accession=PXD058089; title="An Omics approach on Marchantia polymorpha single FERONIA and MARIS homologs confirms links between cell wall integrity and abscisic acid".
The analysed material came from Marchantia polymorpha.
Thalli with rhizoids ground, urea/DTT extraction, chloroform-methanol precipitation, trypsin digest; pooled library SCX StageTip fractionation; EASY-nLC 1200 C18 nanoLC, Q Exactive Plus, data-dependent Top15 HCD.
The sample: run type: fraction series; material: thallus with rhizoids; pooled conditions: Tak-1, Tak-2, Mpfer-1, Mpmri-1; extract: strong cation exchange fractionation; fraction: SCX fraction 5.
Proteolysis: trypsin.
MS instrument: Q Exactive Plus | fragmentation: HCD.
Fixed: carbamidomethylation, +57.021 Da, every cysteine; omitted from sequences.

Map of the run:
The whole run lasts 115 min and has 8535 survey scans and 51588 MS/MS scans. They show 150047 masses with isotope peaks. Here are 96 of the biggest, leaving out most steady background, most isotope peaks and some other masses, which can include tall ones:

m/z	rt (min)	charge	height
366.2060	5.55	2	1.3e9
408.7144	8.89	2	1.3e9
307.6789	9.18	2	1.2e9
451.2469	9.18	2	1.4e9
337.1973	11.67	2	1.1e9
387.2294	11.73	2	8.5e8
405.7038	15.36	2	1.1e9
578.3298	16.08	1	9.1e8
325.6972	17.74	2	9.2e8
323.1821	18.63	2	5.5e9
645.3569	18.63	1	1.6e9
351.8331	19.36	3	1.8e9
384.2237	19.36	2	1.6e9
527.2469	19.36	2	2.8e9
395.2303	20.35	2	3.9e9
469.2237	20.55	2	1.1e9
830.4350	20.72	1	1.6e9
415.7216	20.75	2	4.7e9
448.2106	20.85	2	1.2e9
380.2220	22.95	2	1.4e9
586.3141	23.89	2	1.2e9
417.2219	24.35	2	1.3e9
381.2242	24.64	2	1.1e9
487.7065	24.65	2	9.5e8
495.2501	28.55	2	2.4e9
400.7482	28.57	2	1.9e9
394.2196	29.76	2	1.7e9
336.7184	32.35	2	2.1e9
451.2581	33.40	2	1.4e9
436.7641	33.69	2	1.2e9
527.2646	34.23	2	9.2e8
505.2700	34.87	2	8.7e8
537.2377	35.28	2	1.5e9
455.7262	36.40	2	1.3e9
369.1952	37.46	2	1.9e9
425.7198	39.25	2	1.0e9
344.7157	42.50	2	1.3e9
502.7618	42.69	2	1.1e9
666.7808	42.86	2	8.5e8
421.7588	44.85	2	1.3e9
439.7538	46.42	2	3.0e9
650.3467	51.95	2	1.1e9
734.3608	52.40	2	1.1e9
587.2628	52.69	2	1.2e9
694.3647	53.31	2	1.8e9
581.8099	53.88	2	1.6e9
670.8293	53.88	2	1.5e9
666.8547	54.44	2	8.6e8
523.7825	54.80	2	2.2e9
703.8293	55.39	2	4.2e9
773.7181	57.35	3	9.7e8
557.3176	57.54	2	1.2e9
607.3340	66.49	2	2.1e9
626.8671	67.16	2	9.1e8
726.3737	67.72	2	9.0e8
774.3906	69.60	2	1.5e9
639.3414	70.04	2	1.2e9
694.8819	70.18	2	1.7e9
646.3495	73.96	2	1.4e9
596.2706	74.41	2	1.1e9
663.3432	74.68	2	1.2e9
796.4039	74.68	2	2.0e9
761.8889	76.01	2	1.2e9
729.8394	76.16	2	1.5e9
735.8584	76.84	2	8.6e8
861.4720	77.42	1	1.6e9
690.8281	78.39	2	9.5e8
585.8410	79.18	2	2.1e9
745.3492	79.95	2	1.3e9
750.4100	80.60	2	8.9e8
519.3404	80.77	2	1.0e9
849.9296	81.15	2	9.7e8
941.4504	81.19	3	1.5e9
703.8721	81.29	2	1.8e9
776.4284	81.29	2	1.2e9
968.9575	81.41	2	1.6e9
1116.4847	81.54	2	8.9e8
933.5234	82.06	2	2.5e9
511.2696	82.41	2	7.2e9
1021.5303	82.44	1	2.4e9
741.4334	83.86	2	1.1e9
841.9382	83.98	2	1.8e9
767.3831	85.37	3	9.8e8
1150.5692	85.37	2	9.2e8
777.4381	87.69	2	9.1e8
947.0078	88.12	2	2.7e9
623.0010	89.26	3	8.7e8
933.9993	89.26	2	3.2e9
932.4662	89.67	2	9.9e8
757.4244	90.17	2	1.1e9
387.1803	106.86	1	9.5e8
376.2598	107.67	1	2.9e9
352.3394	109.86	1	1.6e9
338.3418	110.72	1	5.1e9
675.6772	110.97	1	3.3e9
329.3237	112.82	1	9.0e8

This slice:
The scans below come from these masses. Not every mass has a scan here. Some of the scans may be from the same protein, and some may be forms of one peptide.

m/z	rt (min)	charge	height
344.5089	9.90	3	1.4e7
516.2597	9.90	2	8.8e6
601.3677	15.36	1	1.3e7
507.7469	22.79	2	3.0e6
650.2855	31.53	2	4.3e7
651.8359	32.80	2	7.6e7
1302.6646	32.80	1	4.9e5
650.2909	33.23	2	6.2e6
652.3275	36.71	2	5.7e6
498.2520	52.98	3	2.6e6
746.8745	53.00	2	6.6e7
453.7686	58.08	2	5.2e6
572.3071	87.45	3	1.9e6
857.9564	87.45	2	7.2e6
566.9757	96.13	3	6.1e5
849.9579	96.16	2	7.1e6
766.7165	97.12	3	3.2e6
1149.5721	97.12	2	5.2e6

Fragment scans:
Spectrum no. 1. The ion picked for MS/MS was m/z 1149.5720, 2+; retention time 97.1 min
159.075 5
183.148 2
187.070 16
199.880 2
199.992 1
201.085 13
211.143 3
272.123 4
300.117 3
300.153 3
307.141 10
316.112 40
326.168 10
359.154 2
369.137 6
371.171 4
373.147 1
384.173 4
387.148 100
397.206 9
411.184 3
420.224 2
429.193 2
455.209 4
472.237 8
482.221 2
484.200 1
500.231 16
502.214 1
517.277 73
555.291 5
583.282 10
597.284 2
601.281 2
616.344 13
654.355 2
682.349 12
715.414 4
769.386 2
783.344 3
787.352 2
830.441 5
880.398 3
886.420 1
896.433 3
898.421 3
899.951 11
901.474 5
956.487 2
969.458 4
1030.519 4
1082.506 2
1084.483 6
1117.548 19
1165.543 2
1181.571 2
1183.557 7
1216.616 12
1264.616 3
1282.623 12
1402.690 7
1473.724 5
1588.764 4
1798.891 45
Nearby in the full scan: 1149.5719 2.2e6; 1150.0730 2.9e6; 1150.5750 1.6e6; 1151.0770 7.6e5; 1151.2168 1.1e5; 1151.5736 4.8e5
Ion assignments:
y2 +CK: 307.14
y3 +L: 420.22
y4 +P: 517.28
y5 +V: 616.34
y6 +V: 715.41
y7 +D: 830.44
y8 +A: 901.47
y9 +E: 1030.52
y10 +S: 1117.55
y11 +V: 1216.62
y12 +W: 1402.69
y13 +A: 1473.72
y14 +D: 1588.76
y16 +PL: 1798.89
y16²⁺: 899.95
y17²⁺ +I: 956.49
b2 +DA: 187.07
b3 +E: 316.11
b4 +A: 387.15
b5 +I: 500.23
b6 +P: 597.28
b9 +LDA: 896.43
b10 +W: 1082.51
b11 +V: 1181.57
b4-H2O: 369.14
b5-H2O: 482.22
a2: 159.08
a4: 359.15
a5: 472.24
internal IP-CO: 183.15
internal AE: 201.09
internal IP: 211.14
internal AEA: 272.12
internal LDA: 300.15
internal PLD: 326.17
internal PLC: 371.17
internal DAW: 373.15
internal PLDA: 397.21
internal PLDAW: 583.28
internal PLDAWV: 682.35
Candidate: DAEAIPLDAWVSEADVVPLCK (0.99)

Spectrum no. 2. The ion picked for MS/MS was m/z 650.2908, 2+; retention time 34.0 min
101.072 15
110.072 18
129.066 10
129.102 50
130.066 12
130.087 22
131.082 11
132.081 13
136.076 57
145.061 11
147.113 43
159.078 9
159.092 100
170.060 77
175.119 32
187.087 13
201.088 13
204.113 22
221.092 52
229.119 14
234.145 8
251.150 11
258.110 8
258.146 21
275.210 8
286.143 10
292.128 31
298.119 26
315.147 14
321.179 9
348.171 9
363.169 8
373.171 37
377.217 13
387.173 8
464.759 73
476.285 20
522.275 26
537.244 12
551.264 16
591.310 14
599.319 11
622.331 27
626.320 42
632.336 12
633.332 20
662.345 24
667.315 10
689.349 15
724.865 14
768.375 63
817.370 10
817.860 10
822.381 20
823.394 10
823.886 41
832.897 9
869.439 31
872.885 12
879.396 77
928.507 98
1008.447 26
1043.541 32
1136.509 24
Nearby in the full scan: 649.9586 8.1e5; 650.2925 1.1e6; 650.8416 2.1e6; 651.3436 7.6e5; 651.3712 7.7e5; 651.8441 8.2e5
Ion assignments:
y1 +R: 175.12
y3 +TT: 377.22
y4 +V: 476.29
y5 +D: 591.31
y6 +A: 662.35
y7 +C: 822.38
y8 +G: 879.40
y9 +E: 1008.45
y11 +GA: 1136.51
b2 +YG: 221.09
b3 +A: 292.13
internal GAE: 258.11
internal ADV: 286.14
immonium Y: 136.08
Candidate: YGAEGCADVTTR (0.90)
Probably mixed in: SGIDPQEDALKK (2+), giving b2 145.06, y1 147.11, b3 258.15, y2 275.21, b4 373.17, y8 928.51, y9 1043.54

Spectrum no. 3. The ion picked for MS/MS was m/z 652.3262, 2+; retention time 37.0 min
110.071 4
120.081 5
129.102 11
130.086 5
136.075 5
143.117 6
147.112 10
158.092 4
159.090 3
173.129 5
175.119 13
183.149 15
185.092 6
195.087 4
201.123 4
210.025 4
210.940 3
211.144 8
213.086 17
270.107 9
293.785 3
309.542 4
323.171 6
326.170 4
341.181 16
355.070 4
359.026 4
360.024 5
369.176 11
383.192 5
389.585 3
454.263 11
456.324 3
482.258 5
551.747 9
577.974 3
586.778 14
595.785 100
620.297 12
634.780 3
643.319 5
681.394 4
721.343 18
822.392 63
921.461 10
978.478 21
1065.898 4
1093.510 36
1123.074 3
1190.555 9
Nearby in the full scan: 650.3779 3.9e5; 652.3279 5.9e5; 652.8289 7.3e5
Ion assignments:
y1 +R: 175.12
y5: 620.30
y6 +T: 721.34
y7 +T: 822.39
y8 +V: 921.46
y9 +G: 978.48
y10 +N[+0.9840]: 1093.51
y11 +P: 1190.56
y11²⁺: 595.79
b2 +LP: 211.14
b3 +N[+0.9840]: 326.17
b4 +G: 383.19
b5 +V: 482.26
y1-NH3: 158.09
y11-H2O²⁺: 586.78
a2: 183.15
a5: 454.26
parent-H2O²⁺: 643.32
internal VT-CO: 173.13
internal PN[+0.9840]-CO: 185.09
internal VT: 201.12
internal PN[+0.9840]: 213.09
internal PN[+0.9840]G: 270.11
internal PN[+0.9840]GV: 369.18
Candidate: LPN[+0.9840]GVTTSEQTR (0.99)

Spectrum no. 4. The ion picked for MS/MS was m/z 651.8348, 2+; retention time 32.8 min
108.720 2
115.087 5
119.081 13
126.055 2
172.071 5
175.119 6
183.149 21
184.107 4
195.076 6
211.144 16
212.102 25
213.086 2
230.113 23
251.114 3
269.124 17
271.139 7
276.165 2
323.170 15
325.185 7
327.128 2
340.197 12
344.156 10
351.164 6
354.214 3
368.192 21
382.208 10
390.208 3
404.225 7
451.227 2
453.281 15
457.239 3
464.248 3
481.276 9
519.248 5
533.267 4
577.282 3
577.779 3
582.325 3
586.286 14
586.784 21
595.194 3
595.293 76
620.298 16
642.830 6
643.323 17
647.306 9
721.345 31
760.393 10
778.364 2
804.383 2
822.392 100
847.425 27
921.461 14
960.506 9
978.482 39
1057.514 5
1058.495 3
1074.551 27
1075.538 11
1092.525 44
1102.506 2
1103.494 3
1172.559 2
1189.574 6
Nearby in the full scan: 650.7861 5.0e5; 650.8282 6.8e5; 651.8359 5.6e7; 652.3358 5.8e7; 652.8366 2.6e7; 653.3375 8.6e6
Against scan 3, this peptide measures about 0.98 Da lighter. Shared peaks include that scan's b2, y1, y5, y6, y7, y8 and y9. Moved by the same mass: scan 3's b3 to 325.19, b4 to 382.21, b5 to 481.28, y10 to 1092.53, y11 to 1189.57.
Ion assignments:
y1 +R: 175.12
y2 +T: 276.17
y3 +Q: 404.23
y4 +E: 533.27
y5 +S: 620.30
y6 +T: 721.35
y7 +T: 822.39
y8 +V: 921.46
y9 +G: 978.48
y10 +N: 1092.53
y11 +P: 1189.57
y11²⁺: 595.29
b2 +LP: 211.14
b3 +N: 325.19
b4 +G: 382.21
b5 +V: 481.28
b6 +T: 582.33
y7-H2O: 804.38
y11-NH3: 1172.56
y11-H2O²⁺: 586.29
y11-NH3²⁺: 586.78
b5-NH3: 464.25
a2: 183.15
a4: 354.21
a5: 453.28
parent-H2O²⁺: 642.83
parent-NH3²⁺: 643.32
internal NG: 172.07
internal PN-CO: 184.11
internal PN: 212.10
internal QT: 230.11
internal PNG: 269.12
internal NGV: 271.14
internal PNGV: 368.19
Candidate: LPNGVTTSEQTR (0.99)

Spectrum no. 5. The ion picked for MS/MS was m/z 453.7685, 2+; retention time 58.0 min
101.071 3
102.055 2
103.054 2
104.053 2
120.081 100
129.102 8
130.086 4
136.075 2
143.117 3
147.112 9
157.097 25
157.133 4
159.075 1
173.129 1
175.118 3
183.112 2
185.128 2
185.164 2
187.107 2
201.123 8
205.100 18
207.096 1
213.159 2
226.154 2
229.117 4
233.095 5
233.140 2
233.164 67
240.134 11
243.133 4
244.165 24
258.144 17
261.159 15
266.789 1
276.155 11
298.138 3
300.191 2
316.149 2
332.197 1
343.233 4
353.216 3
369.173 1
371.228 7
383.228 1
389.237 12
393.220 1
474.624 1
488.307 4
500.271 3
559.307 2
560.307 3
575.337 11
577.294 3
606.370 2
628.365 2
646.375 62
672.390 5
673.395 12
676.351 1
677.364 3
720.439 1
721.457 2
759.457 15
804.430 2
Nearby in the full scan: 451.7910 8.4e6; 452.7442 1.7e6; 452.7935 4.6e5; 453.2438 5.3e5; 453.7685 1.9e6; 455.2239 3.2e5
Ion assignments:
y1 +K: 147.11
y2 +E: 276.16
y3 +I: 389.24
y4 +V: 488.31
y5 +S: 575.34
y6 +A: 646.38
y7 +L: 759.46
b2 +FL: 261.16
b3 +A: 332.20
y1-H2O: 129.10
y1-NH3: 130.09
y2-H2O: 258.14
y3-H2O: 371.23
y6-H2O: 628.37
a2: 233.16
internal LA-CO: 157.13
internal AS: 159.08
internal LA: 185.13
internal VI-CO: 185.16
internal SV: 187.11
internal VI: 213.16
internal IE: 243.13
internal SVI: 300.19
immonium E: 102.06
immonium F: 120.08
Candidate: FLASVIEK (0.99)

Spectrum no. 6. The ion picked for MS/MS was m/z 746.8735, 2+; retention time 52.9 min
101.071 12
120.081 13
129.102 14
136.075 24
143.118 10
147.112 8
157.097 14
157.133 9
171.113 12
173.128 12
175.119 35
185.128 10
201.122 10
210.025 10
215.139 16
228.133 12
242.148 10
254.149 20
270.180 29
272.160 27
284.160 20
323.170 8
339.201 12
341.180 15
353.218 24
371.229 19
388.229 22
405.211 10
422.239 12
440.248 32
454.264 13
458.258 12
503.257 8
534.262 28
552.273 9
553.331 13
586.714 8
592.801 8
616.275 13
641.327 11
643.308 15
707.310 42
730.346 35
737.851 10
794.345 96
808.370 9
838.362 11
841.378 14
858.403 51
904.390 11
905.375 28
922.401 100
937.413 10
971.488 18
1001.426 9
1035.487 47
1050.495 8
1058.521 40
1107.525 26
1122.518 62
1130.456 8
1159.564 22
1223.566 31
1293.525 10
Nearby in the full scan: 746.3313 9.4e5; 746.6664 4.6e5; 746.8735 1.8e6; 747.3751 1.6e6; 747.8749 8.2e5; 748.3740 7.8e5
Ion assignments:
y1 +R: 175.12
y3 +NV: 388.23
y4 +D: 503.26
y6 +GM[+15.9949]: 707.31
y7 +S: 794.35
y8 +Q: 922.40
y9 +I: 1035.49
y10 +S: 1122.52
y11 +T: 1223.57
b2 +VG: 157.10
b3 +L: 270.18
b4 +T: 371.23
b5 +S: 458.26
y7-CH4SO: 730.35
y8-CH4SO: 858.40
y8-H2O: 904.39
y8-NH3: 905.38
y9-CH4SO: 971.49
y10-CH4SO: 1058.52
y11-CH4SO: 1159.56
b4-H2O: 353.22
b5-H2O: 440.25
b6-H2O: 553.33
a2: 129.10
internal GL-CO: 143.12
internal GL: 171.11
internal SI-CO: 173.13
internal SI: 201.12
internal LT: 215.14
internal IQ: 242.15
internal GLT-H2O: 254.15
internal GLT: 272.16
immonium Q: 101.07
Candidate: VGLTSIQSGM[+15.9949]DNVR (0.99)

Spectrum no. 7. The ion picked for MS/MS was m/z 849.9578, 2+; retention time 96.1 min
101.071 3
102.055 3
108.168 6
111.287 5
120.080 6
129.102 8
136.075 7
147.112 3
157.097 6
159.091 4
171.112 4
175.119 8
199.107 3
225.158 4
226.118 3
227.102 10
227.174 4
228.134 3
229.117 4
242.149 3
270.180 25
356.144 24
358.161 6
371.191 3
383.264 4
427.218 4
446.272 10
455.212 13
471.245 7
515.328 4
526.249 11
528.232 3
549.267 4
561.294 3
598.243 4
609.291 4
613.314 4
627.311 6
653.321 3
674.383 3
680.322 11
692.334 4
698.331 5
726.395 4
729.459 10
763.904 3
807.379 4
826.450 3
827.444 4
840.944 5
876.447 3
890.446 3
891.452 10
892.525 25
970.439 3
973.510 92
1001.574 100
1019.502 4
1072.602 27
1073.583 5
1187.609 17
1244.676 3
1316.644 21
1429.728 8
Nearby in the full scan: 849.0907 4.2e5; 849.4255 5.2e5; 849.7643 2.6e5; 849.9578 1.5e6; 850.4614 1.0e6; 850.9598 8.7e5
Ion assignments:
y1 +R: 175.12
y4 +GLT: 446.27
y5 +D: 561.29
y6 +M: 692.33
y8 +AL: 876.45
y9 +P: 973.51
y11 +DV: 1187.61
y12 +E: 1316.64
y13 +L: 1429.73
b2 +GV: 157.10
b3 +L: 270.18
b4 +L: 383.26
b7 +EDV: 726.40
a2: 129.10
parent-H2O²⁺: 840.94
internal LED: 358.16
internal LLED: 471.25
immonium E: 102.06
Candidate: GVLLEDVPALMDGLTR (0.99)

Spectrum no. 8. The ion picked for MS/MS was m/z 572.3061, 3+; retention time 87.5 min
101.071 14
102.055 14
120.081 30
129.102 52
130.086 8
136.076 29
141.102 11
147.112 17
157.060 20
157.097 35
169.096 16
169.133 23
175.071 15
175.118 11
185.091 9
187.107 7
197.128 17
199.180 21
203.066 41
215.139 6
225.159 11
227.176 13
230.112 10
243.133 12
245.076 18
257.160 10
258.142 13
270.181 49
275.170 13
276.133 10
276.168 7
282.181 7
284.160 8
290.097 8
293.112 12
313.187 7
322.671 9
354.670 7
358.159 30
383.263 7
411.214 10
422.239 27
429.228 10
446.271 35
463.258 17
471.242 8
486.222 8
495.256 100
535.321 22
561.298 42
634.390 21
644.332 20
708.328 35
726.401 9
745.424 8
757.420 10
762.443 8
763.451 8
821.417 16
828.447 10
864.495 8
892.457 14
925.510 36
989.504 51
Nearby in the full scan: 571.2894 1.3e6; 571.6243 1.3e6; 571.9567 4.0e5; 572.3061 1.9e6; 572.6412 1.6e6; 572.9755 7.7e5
Compared with scan 7, this peptide measures about 16.00 Da heavier. The peaks in common include that scan's b2, b3, b4, b7, y1, y4 and y5. Shifted by that mass: scan 7's y6 to 708.33, y8 to 892.46, y9 to 989.50.
Ion assignments:
y1 +R: 175.12
y2 +T: 276.17
y4 +GL: 446.27
y5 +D: 561.30
y6 +M[+15.9949]: 708.33
y6²⁺: 354.67
y7 +L: 821.42
y7²⁺: 411.21
y8 +A: 892.46
y9 +P: 989.50
y9²⁺: 495.26
b2 +GV: 157.10
b3 +L: 270.18
b4 +L: 383.26
b7 +EDV: 726.40
y6-CH4SO: 644.33
y6-CH4SO²⁺: 322.67
y7-CH4SO: 757.42
y9-CH4SO: 925.51
y9-CH4SO²⁺: 463.26
a2: 129.10
internal PA-CO: 141.10
internal PA: 169.10
internal VP-CO: 169.13
internal VP: 197.13
internal LL-CO: 199.18
internal LT: 215.14
internal LL: 227.18
internal LE: 243.13
internal ED: 245.08
internal PAL: 282.18
internal LED: 358.16
internal LLED: 471.24
immonium E: 102.06
Candidate: GVLLEDVPALM[+15.9949]DGLTR (0.99)
Probably mixed in: SDSPVYEATQVLFQK (3+), giving y1 147.11, b2 203.07, y2 275.17, b3 290.10, y3 422.24, y4 535.32, y5 634.39

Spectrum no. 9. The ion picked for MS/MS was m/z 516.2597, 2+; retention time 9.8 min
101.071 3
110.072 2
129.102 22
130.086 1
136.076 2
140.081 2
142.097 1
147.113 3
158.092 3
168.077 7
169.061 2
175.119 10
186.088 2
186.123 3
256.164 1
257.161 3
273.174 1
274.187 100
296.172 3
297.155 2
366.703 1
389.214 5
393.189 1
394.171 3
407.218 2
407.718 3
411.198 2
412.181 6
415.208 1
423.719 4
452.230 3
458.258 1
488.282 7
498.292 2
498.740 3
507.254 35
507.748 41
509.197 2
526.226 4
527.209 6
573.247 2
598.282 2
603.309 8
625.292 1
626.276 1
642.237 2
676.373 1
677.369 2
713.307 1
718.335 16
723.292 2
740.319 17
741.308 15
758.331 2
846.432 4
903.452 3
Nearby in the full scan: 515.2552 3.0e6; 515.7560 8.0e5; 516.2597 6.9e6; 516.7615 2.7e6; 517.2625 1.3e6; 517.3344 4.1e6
Ion assignments:
y1 +R: 175.12
y2 +V: 274.19
y3 +D: 389.21
y4 +V: 488.28
y5 +D: 603.31
y6 +D: 718.34
y7 +K: 846.43
y7²⁺: 423.72
y8 +G: 903.45
y8²⁺: 452.23
b2 +QG: 186.09
b7: 758.33
y2-NH3: 257.16
y7-NH3²⁺: 415.21
b2-H2O: 168.08
b2-NH3: 169.06
b3-H2O: 296.17
b3-NH3: 297.16
b4-H2O: 411.20
b4-NH3: 412.18
b5-H2O: 526.23
b5-NH3: 527.21
b6-H2O: 625.29
b6-NH3: 626.28
b7-H2O: 740.32
b7-NH3: 741.31
a1: 101.07
a2: 158.09
parent-H2O²⁺: 507.25
parent-NH3²⁺: 507.75
internal GK: 186.12
Candidate: QGKDDVDVR (0.99)

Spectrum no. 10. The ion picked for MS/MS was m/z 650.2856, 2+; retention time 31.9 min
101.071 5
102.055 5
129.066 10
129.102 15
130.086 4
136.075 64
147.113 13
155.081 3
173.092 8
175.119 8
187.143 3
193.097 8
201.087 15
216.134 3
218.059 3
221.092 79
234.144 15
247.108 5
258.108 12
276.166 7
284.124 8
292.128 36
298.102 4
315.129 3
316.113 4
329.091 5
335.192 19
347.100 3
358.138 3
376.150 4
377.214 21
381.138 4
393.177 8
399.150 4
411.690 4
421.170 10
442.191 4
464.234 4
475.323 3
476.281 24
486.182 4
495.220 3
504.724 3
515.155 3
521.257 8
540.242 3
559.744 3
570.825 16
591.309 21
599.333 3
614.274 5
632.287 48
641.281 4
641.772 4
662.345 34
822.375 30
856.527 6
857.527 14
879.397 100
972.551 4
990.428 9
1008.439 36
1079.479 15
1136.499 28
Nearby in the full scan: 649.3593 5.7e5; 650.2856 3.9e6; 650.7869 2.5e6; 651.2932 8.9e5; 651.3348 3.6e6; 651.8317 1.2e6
The same precursor as scan 2, but 2 min earlier. Recurring here: scan 2's y3, y4, y5, y6, y7, y8, y9 and y11.
Ion assignments:
y1 +R: 175.12
y2 +T: 276.17
y3 +T: 377.21
y4 +V: 476.28
y5 +D: 591.31
y6 +A: 662.35
y7 +C: 822.38
y7²⁺: 411.69
y8 +G: 879.40
y9 +E: 1008.44
y9²⁺: 504.72
y10 +A: 1079.48
y10²⁺: 540.24
y11 +G: 1136.50
b2 +YG: 221.09
b3 +A: 292.13
b4 +E: 421.17
y9-H2O: 990.43
y11-H2O²⁺: 559.74
a2: 193.10
a4: 393.18
parent-H2O²⁺: 641.28
parent-NH3²⁺: 641.77
internal GA-CO: 101.07
internal GA: 129.07
internal AE-CO: 173.09
internal AE: 201.09
internal GC: 218.06
internal GAE: 258.11
internal GAEG: 315.13
internal EGC-H2O: 329.09
internal EGC: 347.10
immonium E: 102.06
immonium Y: 136.08
Candidate: YGAEGCADVTTR (0.99)

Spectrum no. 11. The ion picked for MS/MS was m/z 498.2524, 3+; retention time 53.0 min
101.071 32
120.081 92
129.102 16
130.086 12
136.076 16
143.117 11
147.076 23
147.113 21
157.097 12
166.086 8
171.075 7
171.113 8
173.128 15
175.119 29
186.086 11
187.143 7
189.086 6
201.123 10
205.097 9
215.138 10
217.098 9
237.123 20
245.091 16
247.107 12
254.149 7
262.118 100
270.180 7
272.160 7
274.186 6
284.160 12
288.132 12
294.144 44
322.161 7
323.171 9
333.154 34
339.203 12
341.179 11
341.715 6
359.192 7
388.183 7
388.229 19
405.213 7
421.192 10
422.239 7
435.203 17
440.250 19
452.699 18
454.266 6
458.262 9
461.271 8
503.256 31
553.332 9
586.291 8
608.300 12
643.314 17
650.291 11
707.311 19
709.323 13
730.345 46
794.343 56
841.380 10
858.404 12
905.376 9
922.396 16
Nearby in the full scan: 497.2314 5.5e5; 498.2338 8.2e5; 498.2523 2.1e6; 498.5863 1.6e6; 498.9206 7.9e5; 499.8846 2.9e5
Same neutral mass as scan 6, in a different charge state and at about the same time. Recurring here: that scan's b3, b5, y1, y3, y4, y6, y7 and y8.
Ion assignments:
y1 +R: 175.12
y2 +V: 274.19
y3 +N: 388.23
y4 +D: 503.26
y5 +M[+15.9949]: 650.29
y6 +G: 707.31
y7 +S: 794.34
y8 +Q: 922.40
b2 +VG: 157.10
b3 +L: 270.18
b5 +TS: 458.26
y5-CH4SO: 586.29
y6-CH4SO: 643.31
y7-CH4SO: 730.35
y8-CH4SO: 858.40
y8-NH3: 905.38
y8-H2O²⁺: 452.70
b5-H2O: 440.25
b6-H2O: 553.33
a2: 129.10
internal GLT-H2O: 254.15
internal GLT: 272.16
internal GLTS: 359.19
immonium Q: 101.07
Candidate: VGLTSIQSGM[+15.9949]DNVR (0.99)

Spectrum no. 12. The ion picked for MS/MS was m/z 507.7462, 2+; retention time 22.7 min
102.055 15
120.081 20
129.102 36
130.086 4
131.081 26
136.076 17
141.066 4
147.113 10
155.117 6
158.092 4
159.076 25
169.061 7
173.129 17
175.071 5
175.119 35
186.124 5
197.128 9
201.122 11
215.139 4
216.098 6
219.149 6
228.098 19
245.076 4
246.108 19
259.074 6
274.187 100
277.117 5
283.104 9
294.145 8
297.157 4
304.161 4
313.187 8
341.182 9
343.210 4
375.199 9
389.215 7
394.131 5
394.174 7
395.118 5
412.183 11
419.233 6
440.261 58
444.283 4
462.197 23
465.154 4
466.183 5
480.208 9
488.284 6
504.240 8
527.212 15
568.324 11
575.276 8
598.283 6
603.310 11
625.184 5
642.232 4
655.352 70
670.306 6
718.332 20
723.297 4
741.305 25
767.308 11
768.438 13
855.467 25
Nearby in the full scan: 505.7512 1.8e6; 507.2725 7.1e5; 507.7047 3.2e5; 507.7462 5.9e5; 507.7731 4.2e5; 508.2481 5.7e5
Against scan 9, this peptide measures about 17.03 Da lighter. Recurring here: that scan's y1, y2, y3, y4, y5 and y6. Shifted by that mass: scan 9's b2 to 169.06, b7 to 741.31.
Ion assignments:
y1 +R: 175.12
y2 +V: 274.19
y3 +D: 389.22
y4 +V: 488.28
y5 +D: 603.31
y6 +D: 718.33
b2 +[-17.0265]-QG: 169.06
b3 +K: 297.16
b4 +D: 412.18
b5 +D: 527.21
b7 +VD: 741.31
y1-NH3: 158.09
b4-H2O: 394.17
b7-H2O: 723.30
a2: 141.07
Candidate: [-17.0265]-QGKDDVDVR (0.99)
Probably mixed in: SASISQPPAR (2+), giving b2 159.08, b3 246.11, y3 343.21, y4 440.26, y5 568.32, y6 655.35, y7 768.44, y8 855.47

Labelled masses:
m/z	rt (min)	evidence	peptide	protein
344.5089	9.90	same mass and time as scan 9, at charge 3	QGKDDVDVR	Ferredoxin--nitrite reductase, chloroplastic (A0AAF6B4F9)
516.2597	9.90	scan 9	QGKDDVDVR	Ferredoxin--nitrite reductase, chloroplastic (A0AAF6B4F9)
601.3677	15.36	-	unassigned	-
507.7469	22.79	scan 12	[-17.0265]-QGKDDVDVR	Ferredoxin--nitrite reductase, chloroplastic (A0AAF6B4F9)
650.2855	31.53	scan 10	YGAEGCADVTTR	Ferredoxin--nitrite reductase, chloroplastic (A0AAF6B4F9)
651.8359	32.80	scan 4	LPNGVTTSEQTR	Ferredoxin--nitrite reductase, chloroplastic (A0AAF6B4F9)
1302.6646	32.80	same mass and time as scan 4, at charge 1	LPNGVTTSEQTR	Ferredoxin--nitrite reductase, chloroplastic (A0AAF6B4F9)
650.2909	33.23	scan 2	YGAEGCADVTTR	Ferredoxin--nitrite reductase, chloroplastic (A0AAF6B4F9)
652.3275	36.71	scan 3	LPN[+0.9840]GVTTSEQTR	Ferredoxin--nitrite reductase, chloroplastic (A0AAF6B4F9)
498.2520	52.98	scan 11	VGLTSIQSGM[+15.9949]DNVR	Ferredoxin--nitrite reductase, chloroplastic (A0AAF6B4F9)
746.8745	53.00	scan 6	VGLTSIQSGM[+15.9949]DNVR	Ferredoxin--nitrite reductase, chloroplastic (A0AAF6B4F9)
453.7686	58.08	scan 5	FLASVIEK	Ferredoxin--nitrite reductase, chloroplastic (A0AAF6B4F9)
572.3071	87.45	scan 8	GVLLEDVPALM[+15.9949]DGLTR	Ferredoxin--nitrite reductase, chloroplastic (A0AAF6B4F9)
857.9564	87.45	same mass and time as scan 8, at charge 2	GVLLEDVPALM[+15.9949]DGLTR	Ferredoxin--nitrite reductase, chloroplastic (A0AAF6B4F9)
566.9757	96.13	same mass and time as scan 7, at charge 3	GVLLEDVPALMDGLTR	Ferredoxin--nitrite reductase, chloroplastic (A0AAF6B4F9)
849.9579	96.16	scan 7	GVLLEDVPALMDGLTR	Ferredoxin--nitrite reductase, chloroplastic (A0AAF6B4F9)
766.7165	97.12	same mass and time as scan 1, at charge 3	DAEAIPLDAWVSEADVVPLCK	Ferredoxin--nitrite reductase, chloroplastic (A0AAF6B4F9)
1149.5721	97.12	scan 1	DAEAIPLDAWVSEADVVPLCK	Ferredoxin--nitrite reductase, chloroplastic (A0AAF6B4F9)

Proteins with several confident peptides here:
- Scans 1, 2, 3, 4, 5, 6, 7, 8, 9, 10, 11 and 12: 7 peptides of Ferredoxin--nitrite reductase, chloroplastic (Mp_3g24720, A0AAF6B4F9). These scans cover residues 143-151, 174-205, 212-241 and 332-352 of its 618 residues.